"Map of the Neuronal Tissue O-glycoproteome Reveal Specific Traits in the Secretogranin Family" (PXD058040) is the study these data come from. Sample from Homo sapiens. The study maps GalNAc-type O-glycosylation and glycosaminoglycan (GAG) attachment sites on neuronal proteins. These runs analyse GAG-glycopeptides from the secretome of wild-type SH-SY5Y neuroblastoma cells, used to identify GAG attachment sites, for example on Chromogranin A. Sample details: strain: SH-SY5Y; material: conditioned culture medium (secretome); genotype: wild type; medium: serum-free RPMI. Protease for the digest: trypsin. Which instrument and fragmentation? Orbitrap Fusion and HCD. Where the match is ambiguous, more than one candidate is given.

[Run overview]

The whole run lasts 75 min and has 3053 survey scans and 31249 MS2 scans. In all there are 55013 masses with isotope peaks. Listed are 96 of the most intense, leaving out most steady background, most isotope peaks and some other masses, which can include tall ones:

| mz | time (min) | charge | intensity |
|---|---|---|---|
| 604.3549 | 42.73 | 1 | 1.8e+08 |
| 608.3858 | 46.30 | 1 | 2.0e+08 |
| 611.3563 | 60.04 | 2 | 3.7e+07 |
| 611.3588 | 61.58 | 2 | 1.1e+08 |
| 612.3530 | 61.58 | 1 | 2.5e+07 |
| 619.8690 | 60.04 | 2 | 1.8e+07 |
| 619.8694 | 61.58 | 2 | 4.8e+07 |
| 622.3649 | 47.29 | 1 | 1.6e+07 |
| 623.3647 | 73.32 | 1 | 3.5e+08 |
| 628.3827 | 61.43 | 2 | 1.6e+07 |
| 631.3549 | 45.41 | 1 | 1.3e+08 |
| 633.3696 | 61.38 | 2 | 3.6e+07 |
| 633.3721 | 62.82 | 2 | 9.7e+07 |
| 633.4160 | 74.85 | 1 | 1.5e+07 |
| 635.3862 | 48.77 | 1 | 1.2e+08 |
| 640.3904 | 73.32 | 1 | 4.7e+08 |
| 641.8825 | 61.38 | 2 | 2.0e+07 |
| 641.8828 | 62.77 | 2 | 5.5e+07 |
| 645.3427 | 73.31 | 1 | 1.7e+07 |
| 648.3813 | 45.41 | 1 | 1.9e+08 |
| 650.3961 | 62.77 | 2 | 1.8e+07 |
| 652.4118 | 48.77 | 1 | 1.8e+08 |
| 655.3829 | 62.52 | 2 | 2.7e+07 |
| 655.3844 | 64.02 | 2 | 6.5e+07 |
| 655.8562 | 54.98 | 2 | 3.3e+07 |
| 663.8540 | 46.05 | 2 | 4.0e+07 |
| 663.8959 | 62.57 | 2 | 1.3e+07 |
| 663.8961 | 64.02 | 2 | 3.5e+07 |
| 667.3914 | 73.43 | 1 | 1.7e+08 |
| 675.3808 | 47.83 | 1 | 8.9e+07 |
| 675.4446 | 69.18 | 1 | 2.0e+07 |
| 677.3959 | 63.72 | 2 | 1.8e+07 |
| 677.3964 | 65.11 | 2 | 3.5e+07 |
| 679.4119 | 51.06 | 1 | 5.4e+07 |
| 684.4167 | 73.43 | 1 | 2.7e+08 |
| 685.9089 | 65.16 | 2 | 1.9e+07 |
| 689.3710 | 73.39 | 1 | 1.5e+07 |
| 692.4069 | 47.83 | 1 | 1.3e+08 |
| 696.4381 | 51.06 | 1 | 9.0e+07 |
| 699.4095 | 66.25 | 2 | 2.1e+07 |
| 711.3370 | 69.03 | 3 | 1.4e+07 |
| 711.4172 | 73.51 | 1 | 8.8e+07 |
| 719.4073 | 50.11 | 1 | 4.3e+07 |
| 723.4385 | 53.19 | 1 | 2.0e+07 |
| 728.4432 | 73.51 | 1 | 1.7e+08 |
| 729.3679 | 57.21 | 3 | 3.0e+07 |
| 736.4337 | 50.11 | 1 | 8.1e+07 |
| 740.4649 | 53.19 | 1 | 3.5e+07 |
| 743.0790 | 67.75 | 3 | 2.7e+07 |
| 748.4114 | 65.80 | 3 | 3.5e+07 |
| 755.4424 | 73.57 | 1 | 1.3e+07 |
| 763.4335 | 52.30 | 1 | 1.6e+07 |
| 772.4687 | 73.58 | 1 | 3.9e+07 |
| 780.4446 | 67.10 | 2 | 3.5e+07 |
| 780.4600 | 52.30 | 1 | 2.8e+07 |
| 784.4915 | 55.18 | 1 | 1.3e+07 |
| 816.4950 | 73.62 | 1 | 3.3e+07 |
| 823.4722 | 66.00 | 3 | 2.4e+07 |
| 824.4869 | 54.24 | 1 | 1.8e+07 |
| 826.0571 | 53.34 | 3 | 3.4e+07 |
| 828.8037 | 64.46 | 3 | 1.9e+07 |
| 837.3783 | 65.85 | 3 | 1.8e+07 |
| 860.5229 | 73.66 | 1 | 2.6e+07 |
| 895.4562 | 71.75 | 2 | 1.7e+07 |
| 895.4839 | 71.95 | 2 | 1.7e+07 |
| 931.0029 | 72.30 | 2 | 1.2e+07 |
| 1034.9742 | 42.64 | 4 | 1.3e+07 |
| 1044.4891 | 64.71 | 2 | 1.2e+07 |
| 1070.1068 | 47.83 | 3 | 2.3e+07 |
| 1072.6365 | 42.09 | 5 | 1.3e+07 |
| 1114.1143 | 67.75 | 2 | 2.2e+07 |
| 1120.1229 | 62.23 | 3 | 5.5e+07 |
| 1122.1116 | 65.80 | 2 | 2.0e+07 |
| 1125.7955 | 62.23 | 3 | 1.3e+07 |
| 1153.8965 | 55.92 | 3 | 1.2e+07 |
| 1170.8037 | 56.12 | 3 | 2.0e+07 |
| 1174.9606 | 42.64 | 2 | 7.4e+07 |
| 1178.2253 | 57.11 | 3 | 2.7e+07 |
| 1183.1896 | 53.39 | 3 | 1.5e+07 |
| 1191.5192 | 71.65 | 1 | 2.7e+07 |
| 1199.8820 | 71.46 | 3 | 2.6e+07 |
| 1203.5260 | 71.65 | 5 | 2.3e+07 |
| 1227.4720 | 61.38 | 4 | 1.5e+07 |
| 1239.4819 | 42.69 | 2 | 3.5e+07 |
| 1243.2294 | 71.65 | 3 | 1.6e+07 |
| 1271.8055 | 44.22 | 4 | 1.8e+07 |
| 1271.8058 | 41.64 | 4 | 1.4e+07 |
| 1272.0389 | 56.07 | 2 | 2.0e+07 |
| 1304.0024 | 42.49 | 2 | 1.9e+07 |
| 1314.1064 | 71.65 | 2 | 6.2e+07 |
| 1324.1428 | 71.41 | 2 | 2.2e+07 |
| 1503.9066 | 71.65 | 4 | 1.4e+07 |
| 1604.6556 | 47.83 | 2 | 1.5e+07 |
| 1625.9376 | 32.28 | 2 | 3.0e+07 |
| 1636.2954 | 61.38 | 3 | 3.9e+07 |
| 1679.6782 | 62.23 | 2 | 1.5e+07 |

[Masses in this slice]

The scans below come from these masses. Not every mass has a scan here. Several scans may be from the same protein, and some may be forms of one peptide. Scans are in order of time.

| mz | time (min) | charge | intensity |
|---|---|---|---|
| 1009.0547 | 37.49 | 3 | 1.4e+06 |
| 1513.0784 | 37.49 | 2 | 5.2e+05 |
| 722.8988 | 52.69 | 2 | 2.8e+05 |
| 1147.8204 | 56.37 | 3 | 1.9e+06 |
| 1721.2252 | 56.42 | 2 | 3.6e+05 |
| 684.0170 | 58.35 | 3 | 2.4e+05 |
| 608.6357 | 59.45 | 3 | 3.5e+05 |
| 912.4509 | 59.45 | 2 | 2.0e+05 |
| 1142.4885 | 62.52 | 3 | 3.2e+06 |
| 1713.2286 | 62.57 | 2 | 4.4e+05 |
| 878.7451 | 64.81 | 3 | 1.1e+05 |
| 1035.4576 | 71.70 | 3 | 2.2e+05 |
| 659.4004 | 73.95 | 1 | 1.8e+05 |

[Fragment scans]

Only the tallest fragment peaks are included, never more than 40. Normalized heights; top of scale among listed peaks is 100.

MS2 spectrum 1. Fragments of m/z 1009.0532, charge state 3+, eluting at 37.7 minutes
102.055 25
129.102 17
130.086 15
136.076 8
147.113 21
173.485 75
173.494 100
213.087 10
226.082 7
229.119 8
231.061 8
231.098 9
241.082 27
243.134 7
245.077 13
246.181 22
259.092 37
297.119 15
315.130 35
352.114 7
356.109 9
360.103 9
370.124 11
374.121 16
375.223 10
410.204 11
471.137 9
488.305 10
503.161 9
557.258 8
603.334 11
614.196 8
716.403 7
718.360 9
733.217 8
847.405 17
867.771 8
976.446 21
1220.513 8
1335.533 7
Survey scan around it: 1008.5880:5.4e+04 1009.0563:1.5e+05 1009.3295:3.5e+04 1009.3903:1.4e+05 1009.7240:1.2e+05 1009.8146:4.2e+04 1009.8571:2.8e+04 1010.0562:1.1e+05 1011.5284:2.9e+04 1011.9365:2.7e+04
Matches:
1. ENAIEDEEEEEEEDDDEEEDDLEVK [0.99]
Source protein: Protein disulfide-isomerase A4 (PDIA4, P13667)
Peak labels:
102.055 25 a1
129.102 17 y1-H2O
130.086 15 y1-NH3
136.076 8 ?
147.113 21 y1
173.485 75 ?
173.494 100 ?
213.087 10 ?
226.082 7 b2-H2O
229.119 8 ?
231.061 8 ?
231.098 9 ?
241.082 27 ?
243.134 7 ?
245.077 13 ?
246.181 22 y2
259.092 37 ?
297.119 15 b3-H2O
315.130 35 b3
352.114 7 ?
356.109 9 internal EDE-H2O
360.103 9 internal EDD
370.124 11 ?
374.121 16 internal EDE
375.223 10 y3
410.204 11 b4-H2O
471.137 9 ?
488.305 10 y4
503.161 9 internal EDEE
557.258 8 b5
603.334 11 y5
614.196 8 ?
716.403 7 ?
718.360 9 y6
733.217 8 ?
847.405 17 y7
867.771 8 ?
976.446 21 y8
1220.513 8 y10
1335.533 7 y11

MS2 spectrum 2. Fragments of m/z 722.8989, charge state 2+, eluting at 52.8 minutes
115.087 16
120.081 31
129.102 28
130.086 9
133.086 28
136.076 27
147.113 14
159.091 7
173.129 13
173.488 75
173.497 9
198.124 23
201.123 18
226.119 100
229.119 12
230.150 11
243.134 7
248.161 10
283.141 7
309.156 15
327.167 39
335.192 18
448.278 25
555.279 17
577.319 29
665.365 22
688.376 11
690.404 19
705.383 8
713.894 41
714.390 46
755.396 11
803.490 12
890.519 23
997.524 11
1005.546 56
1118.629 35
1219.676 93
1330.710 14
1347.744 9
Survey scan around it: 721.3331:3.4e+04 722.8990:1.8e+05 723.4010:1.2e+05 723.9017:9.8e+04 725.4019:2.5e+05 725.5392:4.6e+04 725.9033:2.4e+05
Matches:
1. PQTIDSLIELSTK [0.99]
Source protein: Neurosecretory protein VGF (VGF, O15240)
Peak labels:
115.087 16 ?
120.081 31 ?
129.102 28 y1-H2O
130.086 9 y1-NH3
133.086 28 ?
136.076 27 ?
147.113 14 y1
159.091 7 ?
173.129 13 internal SL-CO
173.488 75 ?
173.497 9 ?
198.124 23 a2
201.123 18 internal SL
226.119 100 b2
229.119 12 internal ID
230.150 11 y2-H2O
243.134 7 internal IE
248.161 10 y2
283.141 7 ?
309.156 15 b3-H2O
327.167 39 b3
335.192 18 y3
448.278 25 y4
555.279 17 b5
577.319 29 y5
665.365 22 y12-H2O(2+)
688.376 11 ?
690.404 19 y6
705.383 8 ?
713.894 41 precursor-H2O(2+)
714.390 46 precursor-NH3(2+)
755.396 11 b7
803.490 12 y7
890.519 23 y8
997.524 11 b9
1005.546 56 y9
1118.629 35 y10
1219.676 93 y11
1330.710 14 y12-NH3
1347.744 9 y12

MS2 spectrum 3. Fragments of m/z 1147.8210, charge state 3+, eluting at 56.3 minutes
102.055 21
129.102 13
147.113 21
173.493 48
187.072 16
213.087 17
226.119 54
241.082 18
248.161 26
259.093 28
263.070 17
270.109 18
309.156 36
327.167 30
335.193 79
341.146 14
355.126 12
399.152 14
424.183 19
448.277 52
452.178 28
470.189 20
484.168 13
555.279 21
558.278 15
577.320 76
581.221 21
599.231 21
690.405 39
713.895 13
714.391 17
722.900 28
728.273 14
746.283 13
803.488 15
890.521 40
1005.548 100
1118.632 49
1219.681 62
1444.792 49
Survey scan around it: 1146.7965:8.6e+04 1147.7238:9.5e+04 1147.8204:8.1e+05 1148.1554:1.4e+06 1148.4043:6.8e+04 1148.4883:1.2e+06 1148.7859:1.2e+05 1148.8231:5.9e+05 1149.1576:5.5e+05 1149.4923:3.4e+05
Compared with scan 2, this peptide measures about 1996.66 Da heavier. Recurring here: that scan's y4, y5, y6, y7, y8, y9, y10 and y11.
Matches:
1. EAEGTEEGGEEEDDEEM[+15.9949]DPQTIDSLIELSTK [0.90]
Source protein: Neurosecretory protein VGF (VGF, O15240)
Peak labels:
102.055 21 a1
129.102 13 y1-H2O
147.113 21 y1
173.493 48 ?
187.072 16 internal EG
213.087 17 internal DP
226.119 54 internal PQ
241.082 18 internal EE-H2O
248.161 26 y2
259.093 28 internal EE
263.070 17 internal M[+15.9949]D
270.109 18 ?
309.156 36 internal PQT-H2O
327.167 30 internal PQT
335.193 79 y3
341.146 14 internal DPQ
355.126 12 ?
399.152 14 ?
424.183 19 ?
448.277 52 y4
452.178 28 ?
470.189 20 b5-H2O
484.168 13 ?
555.279 21 internal PQTID
558.278 15 ?
577.320 76 y5
581.221 21 ?
599.231 21 b6-H2O
690.405 39 y6
713.895 13 y13-H2O(2+)
714.391 17 y13-NH3(2+)
722.900 28 y13(2+)
728.273 14 b7-H2O
746.283 13 b7
803.488 15 y7
890.521 40 y8
1005.548 100 y9
1118.632 49 y10
1219.681 62 y11
1444.792 49 y13

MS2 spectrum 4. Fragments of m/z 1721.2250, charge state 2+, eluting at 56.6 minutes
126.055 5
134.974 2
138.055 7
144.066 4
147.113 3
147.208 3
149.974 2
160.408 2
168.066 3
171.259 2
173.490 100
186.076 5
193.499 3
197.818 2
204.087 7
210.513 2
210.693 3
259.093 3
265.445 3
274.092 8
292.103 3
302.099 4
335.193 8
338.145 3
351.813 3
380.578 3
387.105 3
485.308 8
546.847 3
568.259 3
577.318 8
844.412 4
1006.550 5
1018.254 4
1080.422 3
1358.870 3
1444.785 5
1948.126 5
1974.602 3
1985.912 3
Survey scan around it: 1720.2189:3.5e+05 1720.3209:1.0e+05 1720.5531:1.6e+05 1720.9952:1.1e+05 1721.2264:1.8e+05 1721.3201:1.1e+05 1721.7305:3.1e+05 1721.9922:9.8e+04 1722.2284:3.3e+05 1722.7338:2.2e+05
The same neutral mass as scan 3, in a different charge state and at about the same time. Shared peaks include that scan's y1, y3, y5 and y13.
Matches:
1. EAEGTEEGGEEEDDEEM[+15.9949]DPQTIDSLIELSTK [0.60]
Source protein: Neurosecretory protein VGF (VGF, O15240), if the peptide is right
Peak labels:
126.055 5 ?
134.974 2 ?
138.055 7 ?
144.066 4 ?
147.113 3 y1
147.208 3 ?
149.974 2 ?
160.408 2 ?
168.066 3 ?
171.259 2 ?
173.490 100 ?
186.076 5 ?
193.499 3 ?
197.818 2 ?
204.087 7 ?
210.513 2 ?
210.693 3 ?
259.093 3 ?
265.445 3 ?
274.092 8 ?
292.103 3 ?
302.099 4 ?
335.193 8 y3
338.145 3 ?
351.813 3 ?
380.578 3 ?
387.105 3 ?
485.308 8 ?
546.847 3 ?
568.259 3 ?
577.318 8 y5
844.412 4 ?
1006.550 5 ?
1018.254 4 ?
1080.422 3 ?
1358.870 3 ?
1444.785 5 y13
1948.126 5 ?
1974.602 3 ?
1985.912 3 ?

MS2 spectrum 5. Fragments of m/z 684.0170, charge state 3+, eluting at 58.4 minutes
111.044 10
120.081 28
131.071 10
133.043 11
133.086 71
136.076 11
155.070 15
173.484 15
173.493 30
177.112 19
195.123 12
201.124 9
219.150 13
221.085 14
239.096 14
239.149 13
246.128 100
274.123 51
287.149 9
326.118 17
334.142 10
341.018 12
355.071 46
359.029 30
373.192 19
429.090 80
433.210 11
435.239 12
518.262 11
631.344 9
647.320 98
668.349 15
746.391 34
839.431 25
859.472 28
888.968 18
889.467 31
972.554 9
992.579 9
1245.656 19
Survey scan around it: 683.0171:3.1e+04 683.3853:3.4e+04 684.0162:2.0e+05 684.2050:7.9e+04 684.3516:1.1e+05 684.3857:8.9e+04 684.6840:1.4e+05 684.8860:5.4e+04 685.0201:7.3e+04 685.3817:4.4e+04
Matches:
1. C[+57.0215]LVGEFVSDALLVPDKC[+57.0215]K [0.90]
Source protein: Amyloid-beta precursor protein (APP, P05067)
Peak labels:
111.044 10 ?
120.081 28 immonium F
131.071 10 ?
133.043 11 a1
133.086 71 ?
136.076 11 ?
155.070 15 ?
173.484 15 ?
173.493 30 ?
177.112 19 ?
195.123 12 ?
201.124 9 ?
219.150 13 ?
221.085 14 ?
239.096 14 ?
239.149 13 ?
246.128 100 a2
274.123 51 b2
287.149 9 ?
326.118 17 ?
334.142 10 internal GEF
341.018 12 ?
355.071 46 ?
359.029 30 ?
373.192 19 b3
429.090 80 ?
433.210 11 internal VGEF
435.239 12 y3
518.262 11 ?
631.344 9 ?
647.320 98 y5
668.349 15 ?
746.391 34 y6
839.431 25 y15(2+)
859.472 28 y7
888.968 18 y16(2+)
889.467 31 y16(2+) iso1
972.554 9 y8
992.579 9 ?
1245.656 19 y11

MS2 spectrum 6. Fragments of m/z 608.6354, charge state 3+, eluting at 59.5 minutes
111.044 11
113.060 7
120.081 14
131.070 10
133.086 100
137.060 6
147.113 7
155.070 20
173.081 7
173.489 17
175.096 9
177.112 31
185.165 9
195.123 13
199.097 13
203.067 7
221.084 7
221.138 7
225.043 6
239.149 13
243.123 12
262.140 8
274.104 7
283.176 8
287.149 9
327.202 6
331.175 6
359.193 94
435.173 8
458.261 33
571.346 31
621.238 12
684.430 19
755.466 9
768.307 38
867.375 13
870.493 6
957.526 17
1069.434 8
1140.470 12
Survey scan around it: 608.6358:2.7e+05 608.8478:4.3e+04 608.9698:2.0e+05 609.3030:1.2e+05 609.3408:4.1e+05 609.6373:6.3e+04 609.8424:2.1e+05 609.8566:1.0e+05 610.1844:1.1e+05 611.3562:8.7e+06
Matches:
1. C[+119.0041]LVGEFVSDALLVPDK [0.85]
Source protein: Amyloid-beta precursor protein (APP, P05067)
Peak labels:
111.044 11 ?
113.060 7 ?
120.081 14 immonium F
131.070 10 ?
133.086 100 ?
137.060 6 ?
147.113 7 y1
155.070 20 ?
173.081 7 ?
173.489 17 ?
175.096 9 ?
177.112 31 ?
185.165 9 ?
195.123 13 ?
199.097 13 ?
203.067 7 internal SD
221.084 7 ?
221.138 7 ?
225.043 6 ?
239.149 13 ?
243.123 12 ?
262.140 8 y2
274.104 7 internal SDA
283.176 8 ?
287.149 9 ?
327.202 6 ?
331.175 6 ?
359.193 94 y3
435.173 8 b3
458.261 33 y4
571.346 31 y5
621.238 12 b5
684.430 19 y6
755.466 9 y7
768.307 38 b6
867.375 13 b7
870.493 6 y8
957.526 17 y9
1069.434 8 b9
1140.470 12 b10

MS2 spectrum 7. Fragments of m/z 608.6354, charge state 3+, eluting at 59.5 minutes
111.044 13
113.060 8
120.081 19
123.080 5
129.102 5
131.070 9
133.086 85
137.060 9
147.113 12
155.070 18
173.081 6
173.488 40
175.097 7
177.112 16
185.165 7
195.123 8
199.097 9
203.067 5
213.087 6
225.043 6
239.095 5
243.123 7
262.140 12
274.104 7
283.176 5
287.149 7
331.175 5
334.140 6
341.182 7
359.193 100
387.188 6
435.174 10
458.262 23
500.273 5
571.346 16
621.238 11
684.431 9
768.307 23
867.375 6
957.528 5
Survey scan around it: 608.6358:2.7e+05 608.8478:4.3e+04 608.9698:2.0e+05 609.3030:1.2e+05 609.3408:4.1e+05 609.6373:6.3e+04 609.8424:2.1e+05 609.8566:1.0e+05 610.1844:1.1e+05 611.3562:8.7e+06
The same precursor as scan 6 and at about the same time. The peaks in common include scan 6's b7, y1, y2, y3, y4, y5, y6 and y9.
Matches:
1. C[+119.0041]LVGEFVSDALLVPDK [0.85]
Source protein: Amyloid-beta precursor protein (APP, P05067)
Peak labels:
111.044 13 ?
113.060 8 ?
120.081 19 immonium F
123.080 5 ?
129.102 5 y1-H2O
131.070 9 ?
133.086 85 ?
137.060 9 ?
147.113 12 y1
155.070 18 ?
173.081 6 ?
173.488 40 ?
175.097 7 ?
177.112 16 ?
185.165 7 ?
195.123 8 ?
199.097 9 ?
203.067 5 internal SD
213.087 6 internal PD
225.043 6 ?
239.095 5 ?
243.123 7 ?
262.140 12 y2
274.104 7 internal SDA
283.176 5 ?
287.149 7 ?
331.175 5 ?
334.140 6 internal GEF
341.182 7 y3-H2O
359.193 100 y3
387.188 6 internal SDAL
435.174 10 b3
458.262 23 y4
500.273 5 ?
571.346 16 y5
621.238 11 b5
684.431 9 y6
768.307 23 b6
867.375 6 b7
957.528 5 y9

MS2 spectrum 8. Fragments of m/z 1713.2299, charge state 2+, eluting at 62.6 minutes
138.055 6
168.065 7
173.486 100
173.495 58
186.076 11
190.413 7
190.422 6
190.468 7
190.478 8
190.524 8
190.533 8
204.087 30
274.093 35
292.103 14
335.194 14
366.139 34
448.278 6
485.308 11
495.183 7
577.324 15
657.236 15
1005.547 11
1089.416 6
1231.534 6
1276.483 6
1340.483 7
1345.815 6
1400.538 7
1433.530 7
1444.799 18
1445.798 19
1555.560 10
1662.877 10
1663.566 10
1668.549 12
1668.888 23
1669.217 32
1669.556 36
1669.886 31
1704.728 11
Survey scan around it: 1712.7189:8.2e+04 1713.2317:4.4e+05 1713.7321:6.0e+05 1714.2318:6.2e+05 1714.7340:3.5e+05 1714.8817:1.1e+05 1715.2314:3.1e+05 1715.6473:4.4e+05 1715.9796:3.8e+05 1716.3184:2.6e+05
Compared with scan 3, this peptide measures about 16.00 Da lighter. Recurring here: that scan's y3, y4, y5, y9 and y13.
Matches:
1. EAEGTEEGGEEEDDEEMDPQTIDSLIELSTK [0.60]
Source protein: Neurosecretory protein VGF (VGF, O15240), if the peptide is right
Peak labels:
138.055 6 ?
168.065 7 ?
173.486 100 ?
173.495 58 ?
186.076 11 ?
190.413 7 ?
190.422 6 ?
190.468 7 ?
190.478 8 ?
190.524 8 ?
190.533 8 ?
204.087 30 ?
274.093 35 ?
292.103 14 ?
335.194 14 y3
366.139 34 ?
448.278 6 y4
485.308 11 ?
495.183 7 ?
577.324 15 y5
657.236 15 ?
1005.547 11 y9
1089.416 6 ?
1231.534 6 ?
1276.483 6 ?
1340.483 7 ?
1345.815 6 ?
1400.538 7 ?
1433.530 7 ?
1444.799 18 y13
1445.798 19 y13 iso1
1555.560 10 ?
1662.877 10 ?
1663.566 10 ?
1668.549 12 ?
1668.888 23 ?
1669.217 32 ?
1669.556 36 ?
1669.886 31 ?
1704.728 11 precursor-NH3(2+)

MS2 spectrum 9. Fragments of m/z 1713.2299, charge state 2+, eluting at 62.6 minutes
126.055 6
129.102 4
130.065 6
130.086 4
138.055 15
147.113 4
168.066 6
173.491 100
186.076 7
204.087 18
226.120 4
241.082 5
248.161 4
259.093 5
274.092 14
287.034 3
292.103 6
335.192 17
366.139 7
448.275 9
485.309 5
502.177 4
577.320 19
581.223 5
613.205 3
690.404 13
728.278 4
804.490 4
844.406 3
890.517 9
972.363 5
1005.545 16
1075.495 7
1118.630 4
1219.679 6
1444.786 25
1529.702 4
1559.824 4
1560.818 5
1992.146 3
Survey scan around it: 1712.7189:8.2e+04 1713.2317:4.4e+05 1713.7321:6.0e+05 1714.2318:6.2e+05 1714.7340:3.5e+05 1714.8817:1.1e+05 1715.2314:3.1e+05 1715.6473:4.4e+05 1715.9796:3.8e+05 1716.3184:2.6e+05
Relative to scan 3, this peptide measures about 16.00 Da lighter. Recurring here: that scan's y4, y5, y6, y8, y9, y10, y11 and y13.
Matches:
1. EAEGTEEGGEEEDDEEMDPQTIDSLIELSTK [0.90]
Source protein: Neurosecretory protein VGF (VGF, O15240)
Peak labels:
126.055 6 ?
129.102 4 y1-H2O
130.065 6 ?
130.086 4 y1-NH3
138.055 15 ?
147.113 4 y1
168.066 6 ?
173.491 100 ?
186.076 7 ?
204.087 18 ?
226.120 4 ?
241.082 5 ?
248.161 4 y2
259.093 5 ?
274.092 14 ?
287.034 3 ?
292.103 6 ?
335.192 17 y3
366.139 7 ?
448.275 9 y4
485.309 5 ?
502.177 4 ?
577.320 19 y5
581.223 5 ?
613.205 3 ?
690.404 13 y6
728.278 4 b7-H2O
804.490 4 ?
844.406 3 ?
890.517 9 y8
972.363 5 ?
1005.545 16 y9
1075.495 7 ?
1118.630 4 y10
1219.679 6 y11
1444.786 25 y13
1529.702 4 ?
1559.824 4 y14
1560.818 5 y14 iso1
1992.146 3 ?

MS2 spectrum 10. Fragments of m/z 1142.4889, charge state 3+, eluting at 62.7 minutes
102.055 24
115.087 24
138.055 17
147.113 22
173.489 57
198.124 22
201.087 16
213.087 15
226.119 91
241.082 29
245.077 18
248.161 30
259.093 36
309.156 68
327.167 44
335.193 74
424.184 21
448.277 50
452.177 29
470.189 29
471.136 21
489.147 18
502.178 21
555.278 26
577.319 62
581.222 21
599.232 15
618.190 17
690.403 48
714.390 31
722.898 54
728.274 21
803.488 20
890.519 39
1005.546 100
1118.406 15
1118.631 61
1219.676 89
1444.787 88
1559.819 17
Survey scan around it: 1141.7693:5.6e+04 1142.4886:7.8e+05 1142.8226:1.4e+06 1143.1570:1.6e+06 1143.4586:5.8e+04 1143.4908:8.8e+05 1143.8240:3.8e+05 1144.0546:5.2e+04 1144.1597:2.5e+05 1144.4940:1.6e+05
The same neutral mass as scan 9, at another charge and at about the same time. The peaks in common include that scan's y5, y6, y8, y9, y10, y11, y13 and y14.
Matches:
1. EAEGTEEGGEEEDDEEMDPQTIDSLIELSTK [0.99]
Source protein: Neurosecretory protein VGF (VGF, O15240)
Peak labels:
102.055 24 a1
115.087 24 ?
138.055 17 ?
147.113 22 y1
173.489 57 ?
198.124 22 internal PQ-CO
201.087 16 b2
213.087 15 internal DP
226.119 91 internal PQ
241.082 29 internal EE-H2O
245.077 18 internal ED
248.161 30 y2
259.093 36 internal EE
309.156 68 internal PQT-H2O
327.167 44 internal PQT
335.193 74 y3
424.184 21 ?
448.277 50 y4
452.177 29 ?
470.189 29 b5-H2O
471.136 21 ?
489.147 18 internal EEDD
502.178 21 ?
555.278 26 internal PQTID
577.319 62 y5
581.222 21 ?
599.232 15 b6-H2O
618.190 17 ?
690.403 48 y6
714.390 31 y13-NH3(2+)
722.898 54 y13(2+)
728.274 21 b7-H2O
803.488 20 y7
890.519 39 y8
1005.546 100 y9
1118.406 15 b11
1118.631 61 y10
1219.676 89 y11
1444.787 88 y13
1559.819 17 y14

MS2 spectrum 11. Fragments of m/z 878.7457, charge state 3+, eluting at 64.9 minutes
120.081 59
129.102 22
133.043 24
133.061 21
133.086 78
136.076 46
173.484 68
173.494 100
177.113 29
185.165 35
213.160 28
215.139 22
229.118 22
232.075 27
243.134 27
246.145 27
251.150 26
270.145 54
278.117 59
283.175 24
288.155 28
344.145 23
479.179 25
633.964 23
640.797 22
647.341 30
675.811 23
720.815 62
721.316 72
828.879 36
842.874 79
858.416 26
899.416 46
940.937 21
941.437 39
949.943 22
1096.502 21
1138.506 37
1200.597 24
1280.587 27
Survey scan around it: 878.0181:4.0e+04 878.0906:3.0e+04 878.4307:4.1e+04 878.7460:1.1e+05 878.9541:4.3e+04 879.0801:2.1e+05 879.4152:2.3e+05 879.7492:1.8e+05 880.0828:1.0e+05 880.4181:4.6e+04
Matches:
1. HLAEYTHVEAEC[+57.0215]PFLTFDDLLN [0.90]
Source protein: Asparagine--tRNA ligase, cytoplasmic (NARS1, O43776)
Peak labels:
120.081 59 immonium F
129.102 22 ?
133.043 24 immonium C(cam)
133.061 21 y1
133.086 78 ?
136.076 46 immonium Y
173.484 68 ?
173.494 100 ?
177.113 29 ?
185.165 35 ?
213.160 28 ?
215.139 22 ?
229.118 22 y2-NH3
232.075 27 ?
243.134 27 ?
246.145 27 y2
251.150 26 b2
270.145 54 ?
278.117 59 ?
283.175 24 ?
288.155 28 ?
344.145 23 internal DDL
479.179 25 internal TFDD
633.964 23 ?
640.797 22 b11(2+)
647.341 30 ?
675.811 23 ?
720.815 62 b12(2+)
721.316 72 b12(2+) iso1
828.879 36 ?
842.874 79 b14(2+)
858.416 26 ?
899.416 46 b15(2+)
940.937 21 b16-H2O(2+)
941.437 39 b16-H2O(2+) iso1
949.943 22 b16(2+)
1096.502 21 ?
1138.506 37 b19(2+)
1200.597 24 ?
1280.587 27 b11

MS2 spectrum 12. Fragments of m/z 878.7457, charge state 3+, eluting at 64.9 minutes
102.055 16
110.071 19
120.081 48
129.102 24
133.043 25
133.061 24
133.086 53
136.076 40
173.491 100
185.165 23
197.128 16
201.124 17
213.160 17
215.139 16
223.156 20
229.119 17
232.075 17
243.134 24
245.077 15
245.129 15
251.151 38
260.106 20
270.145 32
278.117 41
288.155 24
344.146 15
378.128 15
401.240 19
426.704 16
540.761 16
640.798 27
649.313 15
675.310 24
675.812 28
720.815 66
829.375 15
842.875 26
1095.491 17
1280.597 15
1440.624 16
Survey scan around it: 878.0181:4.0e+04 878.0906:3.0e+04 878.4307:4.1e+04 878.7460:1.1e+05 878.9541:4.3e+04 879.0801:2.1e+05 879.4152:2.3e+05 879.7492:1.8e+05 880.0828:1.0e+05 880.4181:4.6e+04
The same precursor as scan 11 and at about the same time. The peaks in common include that scan's b2, b11, b11(2+), b12(2+), b14(2+) and y1.
Matches:
1. HLAEYTHVEAEC[+57.0215]PFLTFDDLLN [0.90]
Source protein: Asparagine--tRNA ligase, cytoplasmic (NARS1, O43776)
Peak labels:
102.055 16 immonium E
110.071 19 immonium H
120.081 48 immonium F
129.102 24 ?
133.043 25 immonium C(cam)
133.061 24 y1
133.086 53 ?
136.076 40 immonium Y
173.491 100 ?
185.165 23 ?
197.128 16 ?
201.124 17 ?
213.160 17 ?
215.139 16 ?
223.156 20 a2
229.119 17 y2-NH3
232.075 17 ?
243.134 24 ?
245.077 15 ?
245.129 15 ?
251.151 38 b2
260.106 20 ?
270.145 32 ?
278.117 41 ?
288.155 24 ?
344.146 15 internal DDL
378.128 15 internal FDD
401.240 19 ?
426.704 16 b7(2+)
540.761 16 b9(2+)
640.798 27 b11(2+)
649.313 15 ?
675.310 24 ?
675.812 28 ?
720.815 66 b12(2+)
829.375 15 ?
842.875 26 b14(2+)
1095.491 17 ?
1280.597 15 b11
1440.624 16 b12

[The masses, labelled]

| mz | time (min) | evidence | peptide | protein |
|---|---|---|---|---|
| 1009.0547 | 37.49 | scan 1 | ENAIEDEEEEEEEDDDEEEDDLEVK | PDIA4 |
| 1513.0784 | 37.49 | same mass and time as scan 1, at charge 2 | ENAIEDEEEEEEEDDDEEEDDLEVK | PDIA4 |
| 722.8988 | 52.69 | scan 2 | PQTIDSLIELSTK | VGF |
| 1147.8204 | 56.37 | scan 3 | EAEGTEEGGEEEDDEEM[+15.9949]DPQTIDSLIELSTK | VGF |
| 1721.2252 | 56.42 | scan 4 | EAEGTEEGGEEEDDEEM[+15.9949]DPQTIDSLIELSTK (uncertain) | VGF, if the peptide is right |
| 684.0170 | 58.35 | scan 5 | C[+57.0215]LVGEFVSDALLVPDKC[+57.0215]K | APP |
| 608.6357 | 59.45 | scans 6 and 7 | C[+119.0041]LVGEFVSDALLVPDK | APP |
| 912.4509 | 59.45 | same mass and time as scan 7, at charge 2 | C[+119.0041]LVGEFVSDALLVPDK | APP |
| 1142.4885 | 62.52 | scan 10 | EAEGTEEGGEEEDDEEMDPQTIDSLIELSTK | VGF |
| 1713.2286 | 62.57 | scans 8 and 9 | EAEGTEEGGEEEDDEEMDPQTIDSLIELSTK | VGF |
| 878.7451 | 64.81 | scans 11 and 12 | HLAEYTHVEAEC[+57.0215]PFLTFDDLLN | NARS1 |
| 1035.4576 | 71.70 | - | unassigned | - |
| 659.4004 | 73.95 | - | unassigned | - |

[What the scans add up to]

- Scans 2, 3, 9 and 10: 2 peptides of Neurosecretory protein VGF (VGF, O15240). These scans cover residues 431-461 of its 615 residues. Scans 4 and 8 may belong here too.
- Scans 5, 6 and 7: 2 peptides of Amyloid-beta precursor protein (APP, P05067). These scans cover residues 117-134 of its 770 residues.